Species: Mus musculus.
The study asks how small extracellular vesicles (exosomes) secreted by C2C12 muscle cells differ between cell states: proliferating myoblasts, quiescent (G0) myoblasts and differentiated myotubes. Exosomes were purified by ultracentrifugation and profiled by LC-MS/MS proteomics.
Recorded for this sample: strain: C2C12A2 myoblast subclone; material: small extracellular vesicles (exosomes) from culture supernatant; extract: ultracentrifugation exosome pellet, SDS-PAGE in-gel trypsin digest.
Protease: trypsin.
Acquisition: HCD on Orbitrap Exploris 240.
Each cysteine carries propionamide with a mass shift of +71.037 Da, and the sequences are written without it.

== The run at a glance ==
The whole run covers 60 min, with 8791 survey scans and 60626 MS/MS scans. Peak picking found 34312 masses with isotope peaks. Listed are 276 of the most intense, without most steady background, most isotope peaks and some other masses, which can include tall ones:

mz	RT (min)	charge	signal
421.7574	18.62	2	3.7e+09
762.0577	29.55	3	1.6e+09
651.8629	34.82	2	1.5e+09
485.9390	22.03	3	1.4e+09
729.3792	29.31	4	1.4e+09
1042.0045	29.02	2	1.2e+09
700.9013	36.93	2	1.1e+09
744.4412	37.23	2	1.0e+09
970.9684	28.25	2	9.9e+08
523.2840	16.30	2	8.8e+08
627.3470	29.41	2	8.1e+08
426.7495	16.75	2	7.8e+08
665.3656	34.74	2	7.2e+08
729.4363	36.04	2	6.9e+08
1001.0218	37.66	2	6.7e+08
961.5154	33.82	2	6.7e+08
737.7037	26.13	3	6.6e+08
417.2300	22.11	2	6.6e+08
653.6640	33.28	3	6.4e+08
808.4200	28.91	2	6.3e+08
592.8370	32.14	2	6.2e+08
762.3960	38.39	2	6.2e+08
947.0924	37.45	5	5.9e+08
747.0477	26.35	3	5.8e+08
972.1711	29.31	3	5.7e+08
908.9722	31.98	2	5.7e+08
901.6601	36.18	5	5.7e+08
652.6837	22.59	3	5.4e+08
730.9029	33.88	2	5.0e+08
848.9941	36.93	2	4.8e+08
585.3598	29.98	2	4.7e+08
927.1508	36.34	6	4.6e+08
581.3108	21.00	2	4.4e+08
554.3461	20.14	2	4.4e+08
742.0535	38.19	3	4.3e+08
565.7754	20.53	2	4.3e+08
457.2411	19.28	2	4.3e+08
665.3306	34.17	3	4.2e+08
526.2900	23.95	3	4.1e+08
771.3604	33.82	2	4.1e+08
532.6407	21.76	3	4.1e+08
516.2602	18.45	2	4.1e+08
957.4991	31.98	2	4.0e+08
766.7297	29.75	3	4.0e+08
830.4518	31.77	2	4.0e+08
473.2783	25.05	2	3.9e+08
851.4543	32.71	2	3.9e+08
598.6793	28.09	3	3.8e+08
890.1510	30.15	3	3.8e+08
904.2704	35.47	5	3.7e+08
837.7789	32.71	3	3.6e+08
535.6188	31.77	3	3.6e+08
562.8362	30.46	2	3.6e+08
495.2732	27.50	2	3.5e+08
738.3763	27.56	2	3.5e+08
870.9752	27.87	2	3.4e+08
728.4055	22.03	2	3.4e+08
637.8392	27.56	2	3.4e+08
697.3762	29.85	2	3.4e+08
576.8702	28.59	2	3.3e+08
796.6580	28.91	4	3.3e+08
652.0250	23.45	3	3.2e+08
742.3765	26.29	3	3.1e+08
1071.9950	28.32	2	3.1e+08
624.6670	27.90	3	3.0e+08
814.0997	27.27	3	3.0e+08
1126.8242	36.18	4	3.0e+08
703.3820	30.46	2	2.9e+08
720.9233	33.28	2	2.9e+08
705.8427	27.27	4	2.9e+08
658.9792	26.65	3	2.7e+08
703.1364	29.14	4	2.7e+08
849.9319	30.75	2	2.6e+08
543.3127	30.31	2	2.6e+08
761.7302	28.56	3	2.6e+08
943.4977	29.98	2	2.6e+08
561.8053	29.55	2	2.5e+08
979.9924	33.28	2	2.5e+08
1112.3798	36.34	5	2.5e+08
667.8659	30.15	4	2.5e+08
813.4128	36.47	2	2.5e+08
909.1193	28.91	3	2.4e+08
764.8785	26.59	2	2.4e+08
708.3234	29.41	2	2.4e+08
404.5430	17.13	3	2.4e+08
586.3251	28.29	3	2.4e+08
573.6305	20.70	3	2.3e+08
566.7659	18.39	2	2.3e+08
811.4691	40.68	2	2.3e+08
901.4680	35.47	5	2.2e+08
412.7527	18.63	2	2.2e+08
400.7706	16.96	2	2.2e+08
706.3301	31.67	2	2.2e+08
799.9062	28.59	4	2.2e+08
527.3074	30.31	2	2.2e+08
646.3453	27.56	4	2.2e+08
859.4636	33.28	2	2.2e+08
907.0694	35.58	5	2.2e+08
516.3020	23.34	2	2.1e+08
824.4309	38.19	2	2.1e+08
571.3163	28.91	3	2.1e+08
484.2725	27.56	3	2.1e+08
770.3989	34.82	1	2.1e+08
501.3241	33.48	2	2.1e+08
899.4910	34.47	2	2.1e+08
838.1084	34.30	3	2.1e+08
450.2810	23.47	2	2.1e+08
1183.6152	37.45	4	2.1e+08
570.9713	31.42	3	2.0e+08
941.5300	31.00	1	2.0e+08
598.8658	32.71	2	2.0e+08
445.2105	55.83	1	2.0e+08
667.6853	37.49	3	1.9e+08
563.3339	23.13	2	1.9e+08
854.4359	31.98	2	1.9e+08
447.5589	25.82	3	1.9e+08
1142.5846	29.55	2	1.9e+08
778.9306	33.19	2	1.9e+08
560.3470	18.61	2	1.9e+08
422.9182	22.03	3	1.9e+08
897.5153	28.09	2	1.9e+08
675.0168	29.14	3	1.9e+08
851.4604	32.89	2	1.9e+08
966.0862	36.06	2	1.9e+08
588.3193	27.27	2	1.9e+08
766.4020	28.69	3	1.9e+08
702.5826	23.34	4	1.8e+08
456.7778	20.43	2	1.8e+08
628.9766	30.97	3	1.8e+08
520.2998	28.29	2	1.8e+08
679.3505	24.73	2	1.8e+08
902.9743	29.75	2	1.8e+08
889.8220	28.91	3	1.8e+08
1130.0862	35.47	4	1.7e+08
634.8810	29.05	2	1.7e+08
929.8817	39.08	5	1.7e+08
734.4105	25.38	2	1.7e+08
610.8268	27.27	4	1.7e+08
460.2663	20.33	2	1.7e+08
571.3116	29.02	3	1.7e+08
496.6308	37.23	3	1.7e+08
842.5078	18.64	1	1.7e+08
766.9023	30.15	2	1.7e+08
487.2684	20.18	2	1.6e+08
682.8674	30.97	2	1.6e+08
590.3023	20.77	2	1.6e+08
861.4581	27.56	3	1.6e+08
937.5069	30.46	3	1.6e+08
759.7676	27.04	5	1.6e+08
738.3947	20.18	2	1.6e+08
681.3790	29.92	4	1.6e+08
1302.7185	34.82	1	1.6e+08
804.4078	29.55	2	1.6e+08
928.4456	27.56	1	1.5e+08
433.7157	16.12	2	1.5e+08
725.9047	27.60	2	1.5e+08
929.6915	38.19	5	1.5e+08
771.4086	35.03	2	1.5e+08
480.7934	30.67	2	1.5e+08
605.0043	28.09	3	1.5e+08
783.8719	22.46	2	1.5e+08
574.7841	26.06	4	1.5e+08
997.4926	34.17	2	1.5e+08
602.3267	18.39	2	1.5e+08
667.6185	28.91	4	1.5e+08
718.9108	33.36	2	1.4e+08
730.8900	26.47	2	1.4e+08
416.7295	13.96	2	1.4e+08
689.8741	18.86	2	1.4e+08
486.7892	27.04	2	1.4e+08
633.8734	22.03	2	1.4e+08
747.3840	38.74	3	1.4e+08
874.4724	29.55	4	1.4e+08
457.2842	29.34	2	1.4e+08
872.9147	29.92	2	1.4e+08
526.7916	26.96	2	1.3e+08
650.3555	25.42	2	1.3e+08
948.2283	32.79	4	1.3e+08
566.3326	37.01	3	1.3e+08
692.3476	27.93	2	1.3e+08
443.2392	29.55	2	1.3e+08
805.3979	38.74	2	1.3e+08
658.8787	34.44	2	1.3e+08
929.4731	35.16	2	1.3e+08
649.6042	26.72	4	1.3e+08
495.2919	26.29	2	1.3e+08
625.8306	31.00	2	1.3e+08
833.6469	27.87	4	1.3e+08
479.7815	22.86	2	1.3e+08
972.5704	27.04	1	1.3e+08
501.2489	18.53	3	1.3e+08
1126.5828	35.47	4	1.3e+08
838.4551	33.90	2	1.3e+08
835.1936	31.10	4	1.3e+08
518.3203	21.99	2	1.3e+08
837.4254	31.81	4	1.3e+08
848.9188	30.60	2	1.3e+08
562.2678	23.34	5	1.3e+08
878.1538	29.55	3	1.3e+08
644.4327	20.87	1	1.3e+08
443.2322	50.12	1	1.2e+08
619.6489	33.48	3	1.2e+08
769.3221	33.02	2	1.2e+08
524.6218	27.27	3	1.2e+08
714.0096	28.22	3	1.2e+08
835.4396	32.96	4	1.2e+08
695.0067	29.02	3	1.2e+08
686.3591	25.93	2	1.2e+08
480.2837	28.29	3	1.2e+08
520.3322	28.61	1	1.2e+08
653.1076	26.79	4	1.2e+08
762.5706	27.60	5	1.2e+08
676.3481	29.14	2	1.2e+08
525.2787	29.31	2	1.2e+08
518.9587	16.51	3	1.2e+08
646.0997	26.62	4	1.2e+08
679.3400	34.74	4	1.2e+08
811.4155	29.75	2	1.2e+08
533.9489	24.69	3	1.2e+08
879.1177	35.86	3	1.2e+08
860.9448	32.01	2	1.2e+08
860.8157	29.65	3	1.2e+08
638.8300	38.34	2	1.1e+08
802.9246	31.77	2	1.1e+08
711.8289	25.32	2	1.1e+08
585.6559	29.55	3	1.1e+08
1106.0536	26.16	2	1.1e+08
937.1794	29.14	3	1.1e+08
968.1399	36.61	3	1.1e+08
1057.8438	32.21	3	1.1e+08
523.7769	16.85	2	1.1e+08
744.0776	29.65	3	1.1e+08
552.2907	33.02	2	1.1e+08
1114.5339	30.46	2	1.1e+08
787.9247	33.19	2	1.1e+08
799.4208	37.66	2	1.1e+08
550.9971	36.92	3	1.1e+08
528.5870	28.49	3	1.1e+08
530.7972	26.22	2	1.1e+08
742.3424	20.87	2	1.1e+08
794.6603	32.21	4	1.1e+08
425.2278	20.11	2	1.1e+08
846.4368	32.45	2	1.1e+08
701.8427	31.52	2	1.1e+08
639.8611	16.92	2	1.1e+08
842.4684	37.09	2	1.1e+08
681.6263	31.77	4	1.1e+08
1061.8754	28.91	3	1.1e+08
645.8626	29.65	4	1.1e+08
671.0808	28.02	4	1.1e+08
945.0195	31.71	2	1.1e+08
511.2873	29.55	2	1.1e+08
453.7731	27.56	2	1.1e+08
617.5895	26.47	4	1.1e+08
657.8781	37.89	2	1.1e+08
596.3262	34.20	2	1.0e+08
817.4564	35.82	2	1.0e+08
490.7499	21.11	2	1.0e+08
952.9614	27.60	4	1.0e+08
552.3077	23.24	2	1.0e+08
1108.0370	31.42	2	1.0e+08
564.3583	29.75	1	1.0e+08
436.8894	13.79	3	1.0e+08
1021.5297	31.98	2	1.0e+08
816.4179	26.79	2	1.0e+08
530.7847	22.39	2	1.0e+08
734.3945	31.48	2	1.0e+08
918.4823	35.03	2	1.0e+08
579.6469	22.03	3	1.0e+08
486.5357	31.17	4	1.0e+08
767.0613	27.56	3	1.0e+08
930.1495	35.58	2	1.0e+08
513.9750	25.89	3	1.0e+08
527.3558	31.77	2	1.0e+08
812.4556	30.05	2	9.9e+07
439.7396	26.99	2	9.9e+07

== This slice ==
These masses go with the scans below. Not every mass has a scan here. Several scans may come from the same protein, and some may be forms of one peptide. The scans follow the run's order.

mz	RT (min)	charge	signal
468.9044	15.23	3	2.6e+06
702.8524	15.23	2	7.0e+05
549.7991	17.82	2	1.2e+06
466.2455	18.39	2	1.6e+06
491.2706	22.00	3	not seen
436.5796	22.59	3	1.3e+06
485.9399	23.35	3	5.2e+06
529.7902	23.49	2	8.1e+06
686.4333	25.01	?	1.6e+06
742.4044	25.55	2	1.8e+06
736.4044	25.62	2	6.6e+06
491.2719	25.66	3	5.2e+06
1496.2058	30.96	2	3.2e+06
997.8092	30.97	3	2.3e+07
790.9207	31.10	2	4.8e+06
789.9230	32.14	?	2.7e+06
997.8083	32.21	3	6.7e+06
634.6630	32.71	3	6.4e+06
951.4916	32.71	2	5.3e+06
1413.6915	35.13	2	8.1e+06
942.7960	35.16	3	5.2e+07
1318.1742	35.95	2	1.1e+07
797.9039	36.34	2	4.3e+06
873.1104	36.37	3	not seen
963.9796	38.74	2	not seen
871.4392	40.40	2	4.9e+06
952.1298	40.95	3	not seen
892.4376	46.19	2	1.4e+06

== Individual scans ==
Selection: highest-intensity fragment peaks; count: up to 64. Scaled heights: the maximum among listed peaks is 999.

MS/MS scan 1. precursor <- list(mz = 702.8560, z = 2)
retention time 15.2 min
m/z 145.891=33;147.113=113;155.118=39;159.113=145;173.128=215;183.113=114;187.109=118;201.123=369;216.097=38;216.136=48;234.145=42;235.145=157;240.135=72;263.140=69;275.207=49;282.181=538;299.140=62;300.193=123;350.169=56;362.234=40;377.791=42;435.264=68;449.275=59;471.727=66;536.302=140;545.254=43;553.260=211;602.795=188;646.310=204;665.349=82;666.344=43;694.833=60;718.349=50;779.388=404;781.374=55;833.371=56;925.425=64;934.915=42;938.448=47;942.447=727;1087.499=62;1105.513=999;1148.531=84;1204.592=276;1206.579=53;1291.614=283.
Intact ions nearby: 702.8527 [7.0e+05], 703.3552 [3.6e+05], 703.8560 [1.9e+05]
Peptide call: ISVYYNESSSKK 99%
From: Tubulin beta-6 chain (Tubb6, Q922F4)
Peak assignments:
  147.113 y1
  159.113 internal SV-CO
  173.128 a2
  183.113 b2-H2O
  187.109 internal SV
  201.123 b2
  216.136 internal SK
  235.145 internal VY-CO
  263.140 internal VY
  275.207 y2
  282.181 b3-H2O
  300.193 b3
  350.169 internal SVY
  362.234 y3
  449.275 y4
  471.727 y8++
  536.302 y5
  553.260 y9++
  602.795 y10++
  646.310 y11++
  665.349 y6
  779.388 y7
  925.425 y8-NH3
  942.447 y8
  1087.499 y9-H2O
  1105.513 y9
  1204.592 y10
  1291.614 y11

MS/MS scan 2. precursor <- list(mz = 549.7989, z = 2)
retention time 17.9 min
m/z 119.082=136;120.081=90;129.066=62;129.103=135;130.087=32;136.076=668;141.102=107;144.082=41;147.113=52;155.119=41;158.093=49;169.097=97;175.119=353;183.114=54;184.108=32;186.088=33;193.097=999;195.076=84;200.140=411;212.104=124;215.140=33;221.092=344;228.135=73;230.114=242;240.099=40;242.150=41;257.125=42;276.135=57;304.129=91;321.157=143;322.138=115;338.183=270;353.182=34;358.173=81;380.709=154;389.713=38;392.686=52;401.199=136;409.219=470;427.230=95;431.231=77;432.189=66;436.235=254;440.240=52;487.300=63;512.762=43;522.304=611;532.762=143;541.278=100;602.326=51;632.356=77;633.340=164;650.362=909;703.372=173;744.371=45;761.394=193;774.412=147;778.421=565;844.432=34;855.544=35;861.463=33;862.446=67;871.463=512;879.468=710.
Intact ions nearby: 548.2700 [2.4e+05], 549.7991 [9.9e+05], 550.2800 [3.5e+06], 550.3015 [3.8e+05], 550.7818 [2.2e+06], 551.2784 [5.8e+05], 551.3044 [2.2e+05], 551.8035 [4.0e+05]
Peptide call: NLPATDAIQR 99%
From: Extracellular matrix protein 1 (Ecm1, Q61508)
Peak assignments:
  158.093 y1-NH3
  175.119 y1
  200.140 a2
  228.135 b2
  427.230 y8-H2O++
  436.235 y8++
  487.300 y4
  602.326 y5
  703.372 y6
  774.412 y7
  871.463 y8
Probable co-eluting peptide: GYTQQLAYR, 2+, precursor 550.28. Ions: b2 221.092, b3 322.138, y2 338.183, y3 409.219, y4 522.304, y5 650.362, y6 778.421, y7 879.468

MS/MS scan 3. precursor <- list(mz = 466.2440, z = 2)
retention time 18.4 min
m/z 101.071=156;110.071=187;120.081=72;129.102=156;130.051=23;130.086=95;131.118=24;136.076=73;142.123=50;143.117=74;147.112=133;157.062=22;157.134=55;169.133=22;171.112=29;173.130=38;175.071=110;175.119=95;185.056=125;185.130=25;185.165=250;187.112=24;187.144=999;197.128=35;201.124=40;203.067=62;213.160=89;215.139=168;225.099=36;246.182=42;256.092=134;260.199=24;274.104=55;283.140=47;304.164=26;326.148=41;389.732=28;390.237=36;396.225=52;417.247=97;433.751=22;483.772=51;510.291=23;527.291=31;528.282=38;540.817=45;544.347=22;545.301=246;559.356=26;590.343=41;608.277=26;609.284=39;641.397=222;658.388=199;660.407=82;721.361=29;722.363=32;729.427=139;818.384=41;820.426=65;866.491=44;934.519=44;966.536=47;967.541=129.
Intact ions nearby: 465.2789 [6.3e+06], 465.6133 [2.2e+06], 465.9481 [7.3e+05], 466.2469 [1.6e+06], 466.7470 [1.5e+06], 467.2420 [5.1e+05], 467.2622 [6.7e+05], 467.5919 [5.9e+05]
Peptide call: DSALQLER 99%
From: Tubulin beta-6 chain (Tubb6, Q922F4)
Peak assignments:
  101.071 Q immonium
  175.071 a2
  175.119 y1
  185.056 b2-H2O
  203.067 b2
  256.092 b3-H2O
  274.104 b3
  304.164 y2
  417.247 y3
  527.291 y4-H2O
  528.282 y4-NH3
  545.301 y4
  658.388 y5
  729.427 y6

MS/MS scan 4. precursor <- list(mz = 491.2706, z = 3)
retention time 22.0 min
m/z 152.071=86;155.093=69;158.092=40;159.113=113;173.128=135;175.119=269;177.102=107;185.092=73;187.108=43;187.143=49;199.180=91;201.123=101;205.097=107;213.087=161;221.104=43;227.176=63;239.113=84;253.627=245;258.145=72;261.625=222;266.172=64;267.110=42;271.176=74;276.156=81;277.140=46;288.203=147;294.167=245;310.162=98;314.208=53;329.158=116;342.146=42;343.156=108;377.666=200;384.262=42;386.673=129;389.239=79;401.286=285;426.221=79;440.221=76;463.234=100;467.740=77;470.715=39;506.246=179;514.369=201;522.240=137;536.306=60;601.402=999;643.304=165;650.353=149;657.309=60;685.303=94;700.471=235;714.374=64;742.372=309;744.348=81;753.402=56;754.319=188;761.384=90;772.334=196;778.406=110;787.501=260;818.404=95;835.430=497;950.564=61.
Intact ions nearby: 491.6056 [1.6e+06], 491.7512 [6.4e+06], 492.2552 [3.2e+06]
Peptide call: RHP(ox)DYSVSLLLR 70%
Peak assignments:
  158.092 y1-NH3
  159.113 internal SV-CO
  173.128 internal SL-CO
  175.119 y1
  187.108 internal SV
  199.180 internal LL-CO
  201.123 internal SL
  227.176 internal LL
  261.625 b4++
  266.172 a2
  271.176 y2-NH3
  276.156 b2-H2O
  277.140 b2-NH3
  288.203 y2
  294.167 b2
  314.208 internal SLL
  343.156 b5++
  377.666 b6-H2O++
  384.262 y3-NH3
  386.673 b6++
  401.286 y3
  470.715 b8-H2O++
  514.369 y4
  522.240 b4
  601.402 y5
  657.309 a5
  685.303 b5
  700.471 y6
  754.319 b6-H2O
  772.334 b6
  787.501 y7
  950.564 y8

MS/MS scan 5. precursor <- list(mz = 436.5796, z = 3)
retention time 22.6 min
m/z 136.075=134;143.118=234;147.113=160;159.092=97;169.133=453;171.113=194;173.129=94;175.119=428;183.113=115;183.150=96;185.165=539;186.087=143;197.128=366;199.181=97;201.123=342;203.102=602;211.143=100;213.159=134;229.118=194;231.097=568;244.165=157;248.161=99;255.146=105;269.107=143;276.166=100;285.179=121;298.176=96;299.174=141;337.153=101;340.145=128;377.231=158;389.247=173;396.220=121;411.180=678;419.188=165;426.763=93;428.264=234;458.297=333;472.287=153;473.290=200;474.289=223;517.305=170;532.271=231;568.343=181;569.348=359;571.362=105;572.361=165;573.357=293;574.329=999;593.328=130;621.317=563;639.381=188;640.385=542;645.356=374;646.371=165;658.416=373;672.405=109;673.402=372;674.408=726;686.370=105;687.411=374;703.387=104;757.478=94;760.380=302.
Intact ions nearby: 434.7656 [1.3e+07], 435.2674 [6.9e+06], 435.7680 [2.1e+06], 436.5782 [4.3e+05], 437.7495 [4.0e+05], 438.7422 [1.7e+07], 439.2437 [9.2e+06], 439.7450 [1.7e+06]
Peptide call: HMAAPLIGQLTR 99%
From: Laminin subunit alpha-2 (Lama2, Q60675)
Peak assignments:
  175.119 y1
  269.107 b2
  276.166 y2
  299.174 internal IGQ
  340.145 b3
  389.247 y3
  411.180 b4
  517.305 y4
  574.329 y5
  621.317 b6
  687.411 y6

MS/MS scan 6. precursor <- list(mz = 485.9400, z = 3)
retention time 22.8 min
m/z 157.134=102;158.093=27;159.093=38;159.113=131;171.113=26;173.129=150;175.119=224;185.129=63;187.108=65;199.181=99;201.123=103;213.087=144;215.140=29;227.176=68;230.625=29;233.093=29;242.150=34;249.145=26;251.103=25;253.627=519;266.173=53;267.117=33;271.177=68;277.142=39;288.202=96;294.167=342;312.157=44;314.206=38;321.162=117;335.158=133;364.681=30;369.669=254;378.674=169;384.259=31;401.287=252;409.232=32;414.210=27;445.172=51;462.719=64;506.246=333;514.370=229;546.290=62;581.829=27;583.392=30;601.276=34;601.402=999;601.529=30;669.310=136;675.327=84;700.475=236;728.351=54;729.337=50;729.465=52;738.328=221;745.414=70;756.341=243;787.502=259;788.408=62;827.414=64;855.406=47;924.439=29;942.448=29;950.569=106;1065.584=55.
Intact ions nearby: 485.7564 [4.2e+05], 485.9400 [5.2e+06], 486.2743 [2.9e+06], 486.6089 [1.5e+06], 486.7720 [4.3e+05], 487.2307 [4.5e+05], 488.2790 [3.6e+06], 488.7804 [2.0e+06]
Peptide call: RHPDYSVSLLLR 99%
Peak assignments:
  158.093 y1-NH3
  173.129 internal SL-CO
  175.119 y1
  187.108 b3-H2O++
  199.181 internal LL-CO
  201.123 internal SL
  213.087 internal PD
  227.176 internal LL
  233.093 internal YS-H2O
  251.103 internal YS
  253.627 b4++
  266.173 a2
  271.177 y2-NH3
  277.142 b2-NH3
  288.202 y2
  294.167 b2
  314.206 internal SLL
  335.158 b5++
  369.669 b6-H2O++
  378.674 b6++
  384.259 y3-NH3
  401.287 y3
  462.719 b8-H2O++
  506.246 b4
  514.370 y4
  581.829 y10++
  583.392 y5-H2O
  601.402 y5
  669.310 b5
  700.475 y6
  728.351 a6
  738.328 b6-H2O
  756.341 b6
  787.502 y7
  827.414 a7
  855.406 b7
  924.439 b8-H2O
  942.448 b8
  950.569 y8
  1065.584 y9

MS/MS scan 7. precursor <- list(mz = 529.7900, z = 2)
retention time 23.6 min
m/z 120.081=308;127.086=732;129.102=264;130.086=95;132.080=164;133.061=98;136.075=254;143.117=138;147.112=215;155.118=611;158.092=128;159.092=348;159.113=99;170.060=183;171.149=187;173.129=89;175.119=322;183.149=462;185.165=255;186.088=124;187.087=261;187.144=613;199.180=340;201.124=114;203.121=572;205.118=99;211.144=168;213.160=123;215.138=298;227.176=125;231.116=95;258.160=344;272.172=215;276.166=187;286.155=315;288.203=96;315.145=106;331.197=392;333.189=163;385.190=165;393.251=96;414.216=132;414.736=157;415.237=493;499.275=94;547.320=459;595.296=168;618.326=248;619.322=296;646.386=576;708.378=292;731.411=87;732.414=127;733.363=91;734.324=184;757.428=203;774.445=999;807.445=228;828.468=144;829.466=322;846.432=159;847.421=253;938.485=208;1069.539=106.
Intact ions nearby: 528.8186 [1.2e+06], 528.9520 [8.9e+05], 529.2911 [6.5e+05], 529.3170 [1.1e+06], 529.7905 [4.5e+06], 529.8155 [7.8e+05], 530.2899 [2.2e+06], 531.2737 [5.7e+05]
Peptide call: VMPICLPSK 90%
Peak assignments:
  129.102 y1-H2O
  130.086 y1-NH3
  147.112 y1
  203.121 a2
  231.116 b2
  331.197 y3
  414.736 y7++
  618.326 y5
  731.411 y6
  828.468 y7

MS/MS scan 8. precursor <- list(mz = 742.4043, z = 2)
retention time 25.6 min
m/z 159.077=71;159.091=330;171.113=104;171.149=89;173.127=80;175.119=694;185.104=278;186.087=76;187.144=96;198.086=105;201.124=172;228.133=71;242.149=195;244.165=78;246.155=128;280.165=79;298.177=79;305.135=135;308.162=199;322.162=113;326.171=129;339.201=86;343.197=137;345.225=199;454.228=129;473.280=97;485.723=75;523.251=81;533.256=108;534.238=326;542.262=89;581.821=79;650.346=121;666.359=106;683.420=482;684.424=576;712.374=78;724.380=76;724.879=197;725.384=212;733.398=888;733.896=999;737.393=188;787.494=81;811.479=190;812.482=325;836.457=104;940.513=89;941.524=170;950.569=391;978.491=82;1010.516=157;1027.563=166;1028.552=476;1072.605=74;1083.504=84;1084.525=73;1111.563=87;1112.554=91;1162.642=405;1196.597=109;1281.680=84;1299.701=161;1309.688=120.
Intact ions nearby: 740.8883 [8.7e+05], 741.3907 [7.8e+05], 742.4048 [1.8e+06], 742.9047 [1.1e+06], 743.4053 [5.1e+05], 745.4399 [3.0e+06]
Compared with scan 6, the neutral mass is about 28.00 Da heavier. The peaks in common include scan 6's y1, y7, y8 and y10++. Moved by the same mass: scan 6's b2 to 322.162, b4 to 534.238.
Peptide call: (fo)-RHPDYSVSLLLR 85%
Peak assignments:
  173.127 internal SL-CO
  175.119 y1
  185.104 b1
  201.124 internal SL
  305.135 b2-NH3
  322.162 b2
  485.723 b8++
  533.256 b9-H2O++
  534.238 b4
  542.262 b9++
  581.821 y10++
  650.346 y11++
  733.398 precursor-H2O++
  733.896 precursor-NH3++
  787.494 y7
  950.569 y8
  1083.504 b9
  1162.642 y10
  1196.597 b10
  1281.680 y11-H2O
  1299.701 y11
  1309.688 b11

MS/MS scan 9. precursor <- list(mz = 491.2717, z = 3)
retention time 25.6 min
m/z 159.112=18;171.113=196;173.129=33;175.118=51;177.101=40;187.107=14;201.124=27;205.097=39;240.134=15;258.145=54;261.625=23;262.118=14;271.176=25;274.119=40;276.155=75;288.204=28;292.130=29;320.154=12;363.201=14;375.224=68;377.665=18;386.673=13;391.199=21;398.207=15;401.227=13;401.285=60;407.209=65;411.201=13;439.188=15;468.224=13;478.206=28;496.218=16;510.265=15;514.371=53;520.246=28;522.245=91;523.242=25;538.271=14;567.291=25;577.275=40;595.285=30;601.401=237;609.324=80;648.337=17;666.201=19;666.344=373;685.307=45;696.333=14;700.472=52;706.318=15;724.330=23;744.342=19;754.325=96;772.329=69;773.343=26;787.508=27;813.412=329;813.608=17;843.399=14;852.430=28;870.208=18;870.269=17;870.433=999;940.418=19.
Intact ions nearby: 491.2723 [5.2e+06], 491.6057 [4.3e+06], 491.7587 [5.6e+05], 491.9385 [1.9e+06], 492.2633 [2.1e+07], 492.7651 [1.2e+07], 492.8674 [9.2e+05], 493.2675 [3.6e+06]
Relative to scan 6, this peptide measures about 16.00 Da heavier. Recurring here: that scan's y1, y2, y3, y4, y5, y6 and y7. Shifted by that mass, divided by the ion's charge: scan 6's b4 to 522.245, b4++ to 261.625, b5 to 685.307, b6 to 772.329, b6++ to 386.673.
Peptide call: RHP(ox)DYSVSLLLR 50% / RH(ox)PDYSVSLLLR 20%
Peak assignments under the best match:
  175.118 y1
  261.625 b4++
  271.176 y2-NH3
  276.155 b2-H2O
  288.204 y2
  377.665 b6-H2O++
  386.673 b6++
  401.285 y3
  407.209 b3
  514.371 y4
  522.245 b4
  601.401 y5
  685.307 b5
  700.472 y6
  744.342 a6
  754.325 b6-H2O
  772.329 b6
  787.508 y7
  940.418 b8-H2O

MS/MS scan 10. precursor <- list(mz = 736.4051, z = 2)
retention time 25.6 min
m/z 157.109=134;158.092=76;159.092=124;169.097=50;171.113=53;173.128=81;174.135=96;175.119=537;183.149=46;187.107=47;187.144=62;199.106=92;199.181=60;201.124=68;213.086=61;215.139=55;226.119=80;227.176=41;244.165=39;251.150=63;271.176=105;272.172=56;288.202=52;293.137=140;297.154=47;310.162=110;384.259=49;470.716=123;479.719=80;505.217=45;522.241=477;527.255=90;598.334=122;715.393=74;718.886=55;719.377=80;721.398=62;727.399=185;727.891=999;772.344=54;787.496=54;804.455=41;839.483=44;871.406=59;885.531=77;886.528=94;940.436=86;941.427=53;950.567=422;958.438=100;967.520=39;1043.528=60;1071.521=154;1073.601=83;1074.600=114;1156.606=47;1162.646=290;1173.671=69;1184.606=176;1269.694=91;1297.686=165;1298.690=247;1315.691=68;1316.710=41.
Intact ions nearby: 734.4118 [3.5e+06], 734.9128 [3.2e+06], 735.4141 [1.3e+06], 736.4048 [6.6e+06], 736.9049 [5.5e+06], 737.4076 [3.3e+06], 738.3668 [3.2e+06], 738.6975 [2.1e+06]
Compared with scan 6, the neutral mass is about 16.00 Da heavier. The peaks in common include scan 6's y1, y2, y7 and y8. Shifted by that mass: that scan's b2 to 310.162, b4 to 522.241, b6 to 772.344, b7 to 871.406, b8 to 958.438.
Peptide call: RH(ox)PDYSVSLLLR 90%
Peak assignments:
  157.109 y1-H2O
  158.092 y1-NH3
  169.097 internal SV-H2O
  173.128 internal SL-CO
  175.119 y1
  187.107 internal SV
  199.181 internal LL-CO
  201.124 internal SL
  213.086 internal PD
  227.176 internal LL
  271.176 y2-NH3
  288.202 y2
  293.137 b2-NH3
  310.162 b2
  384.259 y3-NH3
  470.716 b8-H2O++
  479.719 b8++
  505.217 b4-NH3
  522.241 b4
  527.255 b9-H2O++
  727.399 precursor-H2O++
  727.891 precursor-NH3++
  772.344 b6
  787.496 y7
  871.406 b7
  950.567 y8
  958.438 b8
  1043.528 a9
  1071.521 b9
  1156.606 a10
  1162.646 y10
  1184.606 b10
  1269.694 a11
  1297.686 b11
  1298.690 b11 isotope
  1315.691 y11

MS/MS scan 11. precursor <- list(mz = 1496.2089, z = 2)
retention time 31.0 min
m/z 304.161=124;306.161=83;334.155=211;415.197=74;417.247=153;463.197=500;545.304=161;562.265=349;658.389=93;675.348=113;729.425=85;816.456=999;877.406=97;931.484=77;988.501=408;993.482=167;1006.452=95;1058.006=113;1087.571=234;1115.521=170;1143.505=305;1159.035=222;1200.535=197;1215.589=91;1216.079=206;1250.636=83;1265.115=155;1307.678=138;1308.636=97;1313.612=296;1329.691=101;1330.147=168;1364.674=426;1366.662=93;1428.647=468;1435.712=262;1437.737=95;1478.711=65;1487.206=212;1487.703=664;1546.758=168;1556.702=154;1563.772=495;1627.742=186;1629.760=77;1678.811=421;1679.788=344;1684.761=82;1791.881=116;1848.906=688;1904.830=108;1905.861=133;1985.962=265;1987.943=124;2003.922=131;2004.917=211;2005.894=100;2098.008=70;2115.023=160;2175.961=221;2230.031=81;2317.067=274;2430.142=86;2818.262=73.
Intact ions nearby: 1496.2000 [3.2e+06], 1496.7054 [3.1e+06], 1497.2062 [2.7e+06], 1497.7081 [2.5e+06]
Relative to scan 3, the neutral mass is about 2059.93 Da heavier. Shared peaks include scan 3's y2, y3, y4, y5 and y6.
Peptide call: FWEVISDEHGIDQAGGYVGDSALQLER 99%
From: Tubulin beta-6 chain (Tubb6, Q922F4)
Peak assignments:
  304.161 y2
  306.161 a2
  334.155 b2
  415.197 internal WEV
  417.247 y3
  463.197 b3
  545.304 y4
  562.265 b4
  658.389 y5
  675.348 b5
  729.425 y6
  816.456 y7
  877.406 b7
  931.484 y8
  988.501 y9
  993.482 y19++
  1006.452 b8
  1058.006 y20++
  1087.571 y10
  1115.521 y21++
  1143.505 b9
  1159.035 y22++
  1200.535 b10
  1215.589 y23++
  1250.636 y11
  1265.115 y24++
  1313.612 b11
  1364.674 y13
  1428.647 b12
  1435.712 y14
  1487.206 precursor-H2O++
  1487.703 precursor-NH3++
  1546.758 y15-NH3
  1556.702 b13
  1563.772 y15
  1627.742 b14
  1678.811 y16
  1684.761 b15
  1791.881 y17
  1848.906 y18
  1904.830 b17
  1985.962 y19
  2003.922 b18
  2004.917 b18 isotope
  2115.023 y20
  2175.961 b20
  2230.031 y21
  2317.067 y22
  2430.142 y23

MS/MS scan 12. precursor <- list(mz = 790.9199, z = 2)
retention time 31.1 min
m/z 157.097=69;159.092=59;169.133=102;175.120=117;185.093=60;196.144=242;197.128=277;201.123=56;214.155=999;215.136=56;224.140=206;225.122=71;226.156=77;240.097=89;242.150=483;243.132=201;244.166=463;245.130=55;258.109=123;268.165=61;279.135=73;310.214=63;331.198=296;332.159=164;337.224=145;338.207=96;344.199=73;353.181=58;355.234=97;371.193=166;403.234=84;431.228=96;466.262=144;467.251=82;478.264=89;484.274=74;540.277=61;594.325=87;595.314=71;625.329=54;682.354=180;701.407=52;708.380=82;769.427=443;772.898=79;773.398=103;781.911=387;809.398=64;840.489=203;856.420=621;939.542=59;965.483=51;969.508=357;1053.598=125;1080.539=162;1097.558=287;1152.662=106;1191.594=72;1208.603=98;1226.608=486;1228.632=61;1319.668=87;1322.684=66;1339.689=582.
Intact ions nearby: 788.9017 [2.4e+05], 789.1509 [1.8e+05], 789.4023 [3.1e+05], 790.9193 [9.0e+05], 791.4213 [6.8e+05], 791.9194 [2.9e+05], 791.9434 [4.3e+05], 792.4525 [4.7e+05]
Peptide call: QIIEQLSSGFFSPK 99%
From: Glycogen phosphorylase, muscle form (Pygm, Q9WUB3)
Peak assignments:
  157.097 internal SP-CO
  185.093 internal SP
  201.123 internal LS
  214.155 a2
  224.140 b2-H2O
  225.122 b2-NH3
  226.156 y2-H2O
  240.097 internal EQ-H2O
  242.150 b2
  243.132 internal IE
  244.166 y2
  258.109 internal EQ
  331.198 y3
  332.159 internal FSP
  337.224 b3-H2O
  338.207 b3-NH3
  353.181 internal IEQ-H2O
  355.234 b3
  371.193 internal IEQ
  466.262 b4-H2O
  467.251 b4-NH3
  478.264 y4
  484.274 b4
  540.277 y10-H2O++
  594.325 b5-H2O
  595.314 b5-NH3
  625.329 y5
  682.354 y6
  781.911 precursor-H2O++
  856.420 y8
  969.508 y9
  1080.539 y10-NH3
  1097.558 y10
  1208.603 y11-H2O
  1226.608 y11
  1319.668 b12-H2O
  1339.689 y12

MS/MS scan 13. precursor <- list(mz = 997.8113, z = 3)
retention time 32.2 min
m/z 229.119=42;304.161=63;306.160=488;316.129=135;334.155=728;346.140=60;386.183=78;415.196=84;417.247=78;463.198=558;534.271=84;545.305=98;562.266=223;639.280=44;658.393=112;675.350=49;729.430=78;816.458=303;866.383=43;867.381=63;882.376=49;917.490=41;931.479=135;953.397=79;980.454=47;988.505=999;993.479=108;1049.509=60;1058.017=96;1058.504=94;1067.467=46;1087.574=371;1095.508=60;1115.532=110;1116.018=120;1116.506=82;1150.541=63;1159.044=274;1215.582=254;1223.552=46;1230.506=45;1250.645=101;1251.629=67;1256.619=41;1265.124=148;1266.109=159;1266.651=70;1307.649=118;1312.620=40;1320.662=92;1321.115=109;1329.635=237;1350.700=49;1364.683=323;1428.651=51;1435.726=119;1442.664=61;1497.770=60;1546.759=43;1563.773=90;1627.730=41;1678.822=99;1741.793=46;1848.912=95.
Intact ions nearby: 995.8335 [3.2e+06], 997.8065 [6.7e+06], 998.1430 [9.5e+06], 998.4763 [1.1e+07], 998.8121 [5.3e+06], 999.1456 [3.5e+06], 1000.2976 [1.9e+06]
The same neutral mass as scan 11, in a different charge state. Shared peaks include scan 11's y16, y18, y19++, y20++, y21++, y22++, y23++ and y24++.
Peptide call: FWEVISDEHGIDQAGGYVGDSALQLER 99%
From: Tubulin beta-6 chain (Tubb6, Q922F4)
Peak assignments:
  229.119 internal EV
  304.161 y2
  306.160 a2
  316.129 internal WE
  334.155 b2
  415.196 internal WEV
  417.247 y3
  463.198 b3
  534.271 a4
  545.305 y4
  562.266 b4
  658.393 y5
  675.350 b5
  729.430 y6
  816.458 y7
  931.479 y8
  988.505 y9
  993.479 y19++
  1049.509 y20-NH3++
  1058.017 y20++
  1087.574 y10
  1115.532 y21++
  1150.541 y22-NH3++
  1159.044 y22++
  1215.582 y23++
  1250.645 y11
  1256.619 y24-NH3++
  1265.124 y24++
  1307.649 y12
  1321.115 y25-NH3++
  1329.635 y25++
  1364.683 y13
  1428.651 b12
  1435.726 y14
  1546.759 y15-NH3
  1563.773 y15
  1627.730 b14
  1678.822 y16
  1741.793 b16
  1848.912 y18

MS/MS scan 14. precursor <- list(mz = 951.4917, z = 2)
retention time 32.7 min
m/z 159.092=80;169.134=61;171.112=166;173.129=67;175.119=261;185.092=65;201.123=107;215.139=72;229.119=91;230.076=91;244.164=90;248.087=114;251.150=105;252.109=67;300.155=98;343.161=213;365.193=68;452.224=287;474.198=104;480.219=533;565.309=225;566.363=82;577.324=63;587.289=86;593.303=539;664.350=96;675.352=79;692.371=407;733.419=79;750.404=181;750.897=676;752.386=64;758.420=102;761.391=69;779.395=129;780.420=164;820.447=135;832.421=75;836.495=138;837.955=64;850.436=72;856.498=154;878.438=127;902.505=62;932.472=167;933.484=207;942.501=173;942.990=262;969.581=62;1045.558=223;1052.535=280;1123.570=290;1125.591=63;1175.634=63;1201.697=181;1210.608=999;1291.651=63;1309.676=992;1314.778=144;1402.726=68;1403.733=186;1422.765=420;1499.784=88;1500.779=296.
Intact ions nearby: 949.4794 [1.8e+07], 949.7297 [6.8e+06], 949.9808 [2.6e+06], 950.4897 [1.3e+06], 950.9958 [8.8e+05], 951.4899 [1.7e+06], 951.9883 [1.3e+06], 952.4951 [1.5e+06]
Peptide call: DLNHLVSATMSGVTTSLR 99%
From: Tubulin beta-6 chain (Tubb6, Q922F4) (or a close relative)
Peak assignments:
  175.119 y1
  201.123 a2
  229.119 b2
  251.150 internal HL
  252.109 internal NH
  343.161 b3
  365.193 internal LNH
  452.224 a4
  480.219 b4
  565.309 a5
  577.324 y5
  593.303 b5
  675.352 b6-NH3
  692.371 b6
  733.419 y7
  761.391 b7-H2O
  779.395 b7
  780.420 y15++
  820.447 y8
  832.421 b8-H2O
  850.436 b8
  933.484 b9-H2O
  942.501 precursor-H2O++
  942.990 precursor-NH3++
  1052.535 y10
  1123.570 y11
  1210.608 y12
  1291.651 y13-H2O
  1309.676 y13
  1422.765 y14

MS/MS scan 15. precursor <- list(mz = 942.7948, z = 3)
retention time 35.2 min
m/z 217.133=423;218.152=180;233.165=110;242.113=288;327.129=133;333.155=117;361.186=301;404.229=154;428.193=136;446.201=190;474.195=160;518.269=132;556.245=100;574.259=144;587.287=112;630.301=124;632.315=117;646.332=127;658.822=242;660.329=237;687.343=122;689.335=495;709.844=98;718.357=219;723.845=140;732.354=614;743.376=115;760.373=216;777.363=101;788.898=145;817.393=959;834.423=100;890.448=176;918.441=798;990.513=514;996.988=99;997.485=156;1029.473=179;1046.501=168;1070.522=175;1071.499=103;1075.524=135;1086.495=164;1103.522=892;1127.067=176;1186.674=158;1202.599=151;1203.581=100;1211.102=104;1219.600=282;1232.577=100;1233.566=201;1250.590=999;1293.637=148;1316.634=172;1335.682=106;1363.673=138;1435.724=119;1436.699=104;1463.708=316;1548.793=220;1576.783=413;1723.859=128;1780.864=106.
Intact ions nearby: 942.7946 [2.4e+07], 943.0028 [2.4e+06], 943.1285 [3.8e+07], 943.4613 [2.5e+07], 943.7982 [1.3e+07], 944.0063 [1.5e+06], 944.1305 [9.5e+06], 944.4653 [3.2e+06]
Peptide call: SGPFGQLFRPDNFIFGQTGAGNNWAK 99%
From: Tubulin beta-6 chain (Tubb6, Q922F4)
Peak assignments:
  218.152 y2
  242.113 b3
  327.129 internal PDN
  333.155 internal FGQ
  404.229 y3
  428.193 b5-H2O
  446.201 b5
  474.195 internal PDNF
  518.269 y4
  556.245 b6-H2O
  574.259 b6
  632.315 y5
  658.822 b12++
  687.343 b7
  689.335 y6
  723.845 b13-NH3++
  732.354 b13++
  760.373 y7
  788.898 b14++
  817.393 y8
  918.441 y9
  990.513 b9
  996.988 y18++
  997.485 y18++ isotope
  1029.473 y10-NH3
  1046.501 y10
  1070.522 y19++
  1086.495 y11-NH3
  1103.522 y11
  1127.067 y20++
  1202.599 b11
  1219.600 y22++
  1232.577 y12-H2O
  1233.566 y12-NH3
  1250.590 y12
  1316.634 b12
  1363.673 y13
  1463.708 b13
  1548.793 a14
  1576.783 b14
  1723.859 b15
  1780.864 b16

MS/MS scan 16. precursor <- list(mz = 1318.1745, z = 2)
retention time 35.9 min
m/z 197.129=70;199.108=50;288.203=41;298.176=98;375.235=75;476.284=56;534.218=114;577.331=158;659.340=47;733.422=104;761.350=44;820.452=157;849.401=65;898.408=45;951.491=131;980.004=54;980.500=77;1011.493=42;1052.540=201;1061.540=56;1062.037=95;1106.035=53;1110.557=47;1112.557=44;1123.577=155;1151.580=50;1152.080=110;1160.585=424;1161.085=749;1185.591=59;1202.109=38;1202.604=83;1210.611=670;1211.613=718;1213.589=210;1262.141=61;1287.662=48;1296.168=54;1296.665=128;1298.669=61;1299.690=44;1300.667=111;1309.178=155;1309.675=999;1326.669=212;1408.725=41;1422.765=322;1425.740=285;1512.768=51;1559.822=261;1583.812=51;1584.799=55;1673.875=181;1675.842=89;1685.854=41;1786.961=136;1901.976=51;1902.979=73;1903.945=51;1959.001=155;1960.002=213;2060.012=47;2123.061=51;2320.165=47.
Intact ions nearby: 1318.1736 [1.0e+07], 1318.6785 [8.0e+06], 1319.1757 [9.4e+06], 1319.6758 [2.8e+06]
Against scan 14, this peptide measures about 733.37 Da heavier. The peaks in common include that scan's y5, y7, y8, y10, y11, y12, y13 and y14. Moved by the same mass: that scan's b4 to 1213.589 (b11 here), b5 to 1326.669 (b12 here), b6 to 1425.740 (b13 here), b7 to 1512.768 (b14 here), b8 to 1583.812 (b15 here).
Peptide call: LTTPTYGDLNHLVSATMSGVTTSLR 99%
From: Tubulin beta-6 chain (Tubb6, Q922F4)
Peak assignments:
  197.129 b2-H2O
  199.108 internal TP
  288.203 y2
  298.176 b3-H2O
  375.235 y3
  476.284 y4
  534.218 internal PTYGD
  577.331 y5
  659.340 b6-H2O
  733.422 y7
  820.452 y8
  849.401 b8
  951.491 y9
  980.004 y19++
  980.500 y19++ isotope
  1052.540 y10
  1061.540 y20++
  1062.037 y20++ isotope
  1123.577 y11
  1151.580 y22-H2O++
  1152.080 y22-NH3++
  1160.585 y22++
  1161.085 y22++ isotope
  1185.591 a11
  1202.109 y23-H2O++
  1202.604 y23-NH3++
  1210.611 y12
  1211.613 y12 isotope
  1213.589 b11
  1298.669 a12
  1309.178 precursor-H2O++
  1309.675 y13
  1326.669 b12
  1408.725 b13-NH3
  1422.765 y14
  1425.740 b13
  1512.768 b14
  1559.822 y15
  1583.812 b15
  1673.875 y16
  1786.961 y17
  1901.976 y18
  1902.979 y18 isotope
  1959.001 y19
  1960.002 y19 isotope
  2320.165 y22

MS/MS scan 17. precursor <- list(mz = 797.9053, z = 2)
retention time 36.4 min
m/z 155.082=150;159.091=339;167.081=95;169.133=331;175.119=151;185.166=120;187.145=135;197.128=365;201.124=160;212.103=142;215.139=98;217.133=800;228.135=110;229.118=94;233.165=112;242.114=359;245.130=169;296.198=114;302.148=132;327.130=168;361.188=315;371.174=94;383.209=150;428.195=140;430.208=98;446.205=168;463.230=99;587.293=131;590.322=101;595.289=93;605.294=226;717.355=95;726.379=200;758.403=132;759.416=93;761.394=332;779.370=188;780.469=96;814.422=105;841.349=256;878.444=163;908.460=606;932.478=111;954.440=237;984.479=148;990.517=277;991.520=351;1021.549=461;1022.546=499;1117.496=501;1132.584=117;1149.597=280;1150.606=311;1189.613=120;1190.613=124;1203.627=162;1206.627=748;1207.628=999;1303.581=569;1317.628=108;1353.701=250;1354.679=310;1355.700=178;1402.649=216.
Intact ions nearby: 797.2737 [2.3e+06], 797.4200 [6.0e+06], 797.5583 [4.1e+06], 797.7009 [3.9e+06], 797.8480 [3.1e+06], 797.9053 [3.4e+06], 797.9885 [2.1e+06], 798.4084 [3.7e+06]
Relative to scan 15, the neutral mass is about 1231.57 Da lighter. Shared peaks include scan 15's b3, b5 and b9.
Peptide call: SGPFGQLFRPDNFI 98%
From: Tubulin beta-6 chain (Tubb6, Q922F4)
Peak assignments:
  242.114 b3
  302.148 internal GPF
  327.130 internal PDN
  371.174 b4-H2O
  428.195 b5-H2O
  430.208 internal PFGQ
  446.205 b5
  605.294 y5
  761.394 y6
  908.460 y7
  990.517 b9
  1021.549 y8
  1022.546 y8 isotope
  1132.584 y9-NH3
  1149.597 y9
  1150.606 y9 isotope
  1189.613 y10-NH3
  1190.613 y10-NH3 isotope
  1206.627 y10
  1207.628 y10 isotope
  1353.701 y11

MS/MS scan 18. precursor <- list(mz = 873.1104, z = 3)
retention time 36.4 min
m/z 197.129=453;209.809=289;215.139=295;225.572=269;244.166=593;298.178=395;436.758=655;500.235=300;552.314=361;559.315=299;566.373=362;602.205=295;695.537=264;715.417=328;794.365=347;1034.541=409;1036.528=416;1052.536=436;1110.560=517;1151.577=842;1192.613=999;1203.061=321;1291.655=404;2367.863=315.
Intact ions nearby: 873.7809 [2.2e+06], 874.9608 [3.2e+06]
Peptide call: LTTPTYGDLNHLVSATMSGVTT(-h2o)SLR 15% / LTTPTYGDLNHLVSATMSGVT(-h2o)TSLR 15% / LTTPTYGDLNHLVSATMSGVTTS(-h2o)LR 10%
From: Tubulin beta-6 chain (Tubb6, Q922F4), if the peptide is right
Peak assignments under the best match:
  197.129 b2-H2O
  215.139 b2
  298.178 b3-H2O
  559.315 y5
  715.417 y7
  1034.541 y10
  1052.536 y20++
  1151.577 y22++
  1192.613 y12
  1291.655 y13

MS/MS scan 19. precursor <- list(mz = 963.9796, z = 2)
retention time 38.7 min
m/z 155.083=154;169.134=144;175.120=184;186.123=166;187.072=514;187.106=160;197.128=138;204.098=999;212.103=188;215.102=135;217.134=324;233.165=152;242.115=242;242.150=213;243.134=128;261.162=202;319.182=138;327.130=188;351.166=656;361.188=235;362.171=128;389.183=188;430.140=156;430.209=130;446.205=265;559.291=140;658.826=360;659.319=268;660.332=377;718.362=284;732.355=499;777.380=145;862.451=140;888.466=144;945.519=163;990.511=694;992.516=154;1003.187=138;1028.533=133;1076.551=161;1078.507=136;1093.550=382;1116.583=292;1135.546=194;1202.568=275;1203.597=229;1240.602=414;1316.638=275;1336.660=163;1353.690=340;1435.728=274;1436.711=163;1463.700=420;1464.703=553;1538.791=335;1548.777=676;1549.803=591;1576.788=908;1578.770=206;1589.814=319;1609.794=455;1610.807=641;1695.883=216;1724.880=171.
Relative to scan 17, the neutral mass is about 332.15 Da heavier. Shared peaks include scan 17's b3, b5 and b9. Shifted by that mass: scan 17's y6 to 1093.550 (y9 here), y7 to 1240.602 (y10 here), y8 to 1353.690 (y11 here), y10 to 1538.791 (y13 here).
Peptide call: SGPFGQLFRPDNFIFGQ 99%
From: Tubulin beta-6 chain (Tubb6, Q922F4)
Peak assignments:
  155.083 internal GP
  187.072 y2-NH3
  204.098 y2
  233.165 internal LF-CO
  242.115 b3
  242.150 internal QL
  261.162 internal LF
  327.130 internal PDN
  351.166 y3
  361.188 a4
  389.183 b4
  430.209 internal PFGQ
  446.205 b5
  658.826 b12++
  732.355 b13++
  990.511 b9
  1093.550 y9
  1240.602 y10
  1316.638 b12
  1336.660 y11-NH3
  1353.690 y11
  1463.700 b13
  1464.703 y12-NH3
  1538.791 y13
  1576.788 b14

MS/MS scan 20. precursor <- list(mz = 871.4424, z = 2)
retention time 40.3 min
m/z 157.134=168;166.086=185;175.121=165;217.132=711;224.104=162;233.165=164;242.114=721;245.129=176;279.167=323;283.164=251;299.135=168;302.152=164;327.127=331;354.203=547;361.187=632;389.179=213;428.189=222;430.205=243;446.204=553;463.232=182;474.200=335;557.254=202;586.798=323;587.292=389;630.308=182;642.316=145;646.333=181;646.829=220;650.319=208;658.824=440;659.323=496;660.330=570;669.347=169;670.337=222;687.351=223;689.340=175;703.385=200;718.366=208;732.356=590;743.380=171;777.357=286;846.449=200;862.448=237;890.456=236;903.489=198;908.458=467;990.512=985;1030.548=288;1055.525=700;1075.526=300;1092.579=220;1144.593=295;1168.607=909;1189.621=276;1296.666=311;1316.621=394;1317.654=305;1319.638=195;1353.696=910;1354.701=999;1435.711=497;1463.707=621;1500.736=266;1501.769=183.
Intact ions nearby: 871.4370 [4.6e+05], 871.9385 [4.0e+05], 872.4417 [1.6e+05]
Compared with scan 17, the neutral mass is about 147.07 Da heavier. The peaks in common include scan 17's b3, b5 and b9. Moved by the same mass: scan 17's y6 to 908.458 (y7 here), y7 to 1055.525 (y8 here), y8 to 1168.607 (y9 here), y9 to 1296.666 (y10 here), y10 to 1353.696 (y11 here).
Peptide call: SGPFGQLFRPDNFIF 99%
From: Tubulin beta-6 chain (Tubb6, Q922F4)
Peak assignments:
  166.086 y1
  217.132 internal PF-CO
  224.104 b3-H2O
  242.114 b3
  245.129 internal PF
  279.167 y2
  327.127 internal PDN
  361.187 a4
  389.179 b4
  428.189 b5-H2O
  430.205 internal PFGQ
  446.204 b5
  474.200 internal PDNF
  650.319 b12-NH3++
  658.824 b12++
  659.323 b12++ isotope
  669.347 b7-H2O
  687.351 b7
  732.356 b13++
  862.448 precursor-H2O++
  890.456 y7-H2O
  908.458 y7
  990.512 b9
  1055.525 y8
  1168.607 y9
  1296.666 y10
  1316.621 b12
  1353.696 y11
  1354.701 y11 isotope
  1435.711 a13
  1463.707 b13
  1500.736 y12

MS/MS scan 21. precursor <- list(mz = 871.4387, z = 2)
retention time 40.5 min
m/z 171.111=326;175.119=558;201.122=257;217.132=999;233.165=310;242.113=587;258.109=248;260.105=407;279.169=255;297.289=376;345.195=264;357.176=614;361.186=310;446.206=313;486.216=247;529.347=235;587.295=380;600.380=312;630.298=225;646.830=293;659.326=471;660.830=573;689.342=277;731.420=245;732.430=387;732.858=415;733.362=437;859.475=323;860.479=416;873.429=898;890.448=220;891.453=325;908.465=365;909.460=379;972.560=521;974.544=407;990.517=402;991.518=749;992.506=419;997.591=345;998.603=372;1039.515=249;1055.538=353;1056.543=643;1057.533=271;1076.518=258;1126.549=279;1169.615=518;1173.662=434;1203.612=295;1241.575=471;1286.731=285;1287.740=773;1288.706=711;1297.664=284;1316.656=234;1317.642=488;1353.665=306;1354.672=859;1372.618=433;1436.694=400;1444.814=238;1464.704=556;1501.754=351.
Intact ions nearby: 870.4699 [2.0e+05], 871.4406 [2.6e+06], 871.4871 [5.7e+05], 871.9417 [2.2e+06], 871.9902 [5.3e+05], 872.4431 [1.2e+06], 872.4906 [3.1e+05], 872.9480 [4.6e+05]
Same precursor as scan 20 and at about the same time. Recurring here: scan 20's b3, b5, b9, y2, y7 and y8.
Peptide call: SGPFGQLFRPDNFIF 85%
From: Tubulin beta-6 chain (Tubb6, Q922F4)
Peak assignments:
  242.113 b3
  279.169 y2
  446.206 b5
  890.448 y7-H2O
  891.453 y7-NH3
  908.465 y7
  990.517 b9
  1055.538 y8
  1316.656 b12

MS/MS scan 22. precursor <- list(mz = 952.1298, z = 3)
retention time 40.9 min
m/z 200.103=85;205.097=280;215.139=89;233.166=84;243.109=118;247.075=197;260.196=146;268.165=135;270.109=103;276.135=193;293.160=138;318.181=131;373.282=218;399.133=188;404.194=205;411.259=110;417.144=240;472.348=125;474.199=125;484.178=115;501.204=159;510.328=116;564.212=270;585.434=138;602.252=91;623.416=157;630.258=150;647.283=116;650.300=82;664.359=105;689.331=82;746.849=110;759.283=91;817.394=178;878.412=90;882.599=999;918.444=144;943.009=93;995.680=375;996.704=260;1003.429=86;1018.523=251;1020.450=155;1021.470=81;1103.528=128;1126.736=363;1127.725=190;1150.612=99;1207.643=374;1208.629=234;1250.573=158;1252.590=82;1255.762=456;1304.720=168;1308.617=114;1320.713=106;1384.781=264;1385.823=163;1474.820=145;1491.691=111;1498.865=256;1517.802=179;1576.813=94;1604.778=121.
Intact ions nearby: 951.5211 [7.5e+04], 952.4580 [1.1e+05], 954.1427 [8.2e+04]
Peptide call: (fo)-SGPFGQLFRPDNFIFGQTGAGNNWAK 40%
From: Tubulin beta-6 chain (Tubb6, Q922F4), if the peptide is right
Peak assignments:
  270.109 b3
  474.199 b5
  602.252 b6
  689.331 y6
  817.394 y8
  918.444 y9
  1018.523 b9
  1103.528 y11
  1250.573 y12
  1491.691 b13
  1604.778 b14

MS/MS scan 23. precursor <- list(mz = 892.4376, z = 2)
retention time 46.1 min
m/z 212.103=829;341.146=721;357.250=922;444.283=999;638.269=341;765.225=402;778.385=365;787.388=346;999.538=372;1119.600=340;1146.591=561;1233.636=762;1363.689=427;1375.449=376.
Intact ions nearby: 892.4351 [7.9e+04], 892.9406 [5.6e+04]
Peptide call: (pyro)-QVPNESFFNFFSPLK 90%
From: Nucleosome assembly protein 1-like 4 (Nap1l4, Q78ZA7)
Peak assignments:
  212.103 internal PN
  341.146 internal PNE
  357.250 y3
  444.283 y4
  638.269 b6
  778.385 y13-H2O++
  787.388 y13++
  999.538 y8
  1146.591 y9
  1233.636 y10

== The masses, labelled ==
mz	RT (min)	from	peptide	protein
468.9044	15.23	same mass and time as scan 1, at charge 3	ISVYYNESSSKK	Tubb6
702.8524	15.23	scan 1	ISVYYNESSSKK	Tubb6
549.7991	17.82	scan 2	NLPATDAIQR	Ecm1
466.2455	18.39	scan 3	DSALQLER	Tubb6
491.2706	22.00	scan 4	RHP(ox)DYSVSLLLR (uncertain)	-
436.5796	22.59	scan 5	HMAAPLIGQLTR	Lama2
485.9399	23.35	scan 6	RHPDYSVSLLLR	-
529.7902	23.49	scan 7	VMPICLPSK	-
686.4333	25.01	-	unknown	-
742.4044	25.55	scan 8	(fo)-RHPDYSVSLLLR	-
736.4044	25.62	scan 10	RH(ox)PDYSVSLLLR	-
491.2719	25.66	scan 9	RHP(ox)DYSVSLLLR (uncertain)	-
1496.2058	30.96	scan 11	FWEVISDEHGIDQAGGYVGDSALQLER	Tubb6
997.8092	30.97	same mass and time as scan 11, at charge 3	FWEVISDEHGIDQAGGYVGDSALQLER	Tubb6
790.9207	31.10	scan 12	QIIEQLSSGFFSPK	Pygm
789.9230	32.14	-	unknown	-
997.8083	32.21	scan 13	FWEVISDEHGIDQAGGYVGDSALQLER	Tubb6
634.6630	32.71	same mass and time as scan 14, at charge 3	DLNHLVSATMSGVTTSLR	Tubb6 (or a close relative)
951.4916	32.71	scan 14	DLNHLVSATMSGVTTSLR	Tubb6 (or a close relative)
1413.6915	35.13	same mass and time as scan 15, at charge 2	SGPFGQLFRPDNFIFGQTGAGNNWAK	Tubb6
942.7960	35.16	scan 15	SGPFGQLFRPDNFIFGQTGAGNNWAK	Tubb6
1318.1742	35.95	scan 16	LTTPTYGDLNHLVSATMSGVTTSLR	Tubb6
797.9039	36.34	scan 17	SGPFGQLFRPDNFI	Tubb6
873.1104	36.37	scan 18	LTTPTYGDLNHLVSATMSGVTT(-h2o)SLR (only a guess)	Tubb6, if the peptide is right
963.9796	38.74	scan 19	SGPFGQLFRPDNFIFGQ	Tubb6
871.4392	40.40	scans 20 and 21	SGPFGQLFRPDNFIF	Tubb6
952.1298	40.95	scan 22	(fo)-SGPFGQLFRPDNFIFGQTGAGNNWAK (only a guess)	Tubb6, if the peptide is right
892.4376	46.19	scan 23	(pyro)-QVPNESFFNFFSPLK	Nap1l4

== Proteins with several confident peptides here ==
- Scans 1, 3, 11, 13, 14, 15, 16, 17, 19, 20 and 21: 9 peptides of Tubulin beta-6 chain (Tubb6, Q922F4). These scans cover residues 20-58, 78-103 and 217-241 of its 447 residues. 1 of the peptides could also come from a close relative. Scans 18 and 22 may belong here too.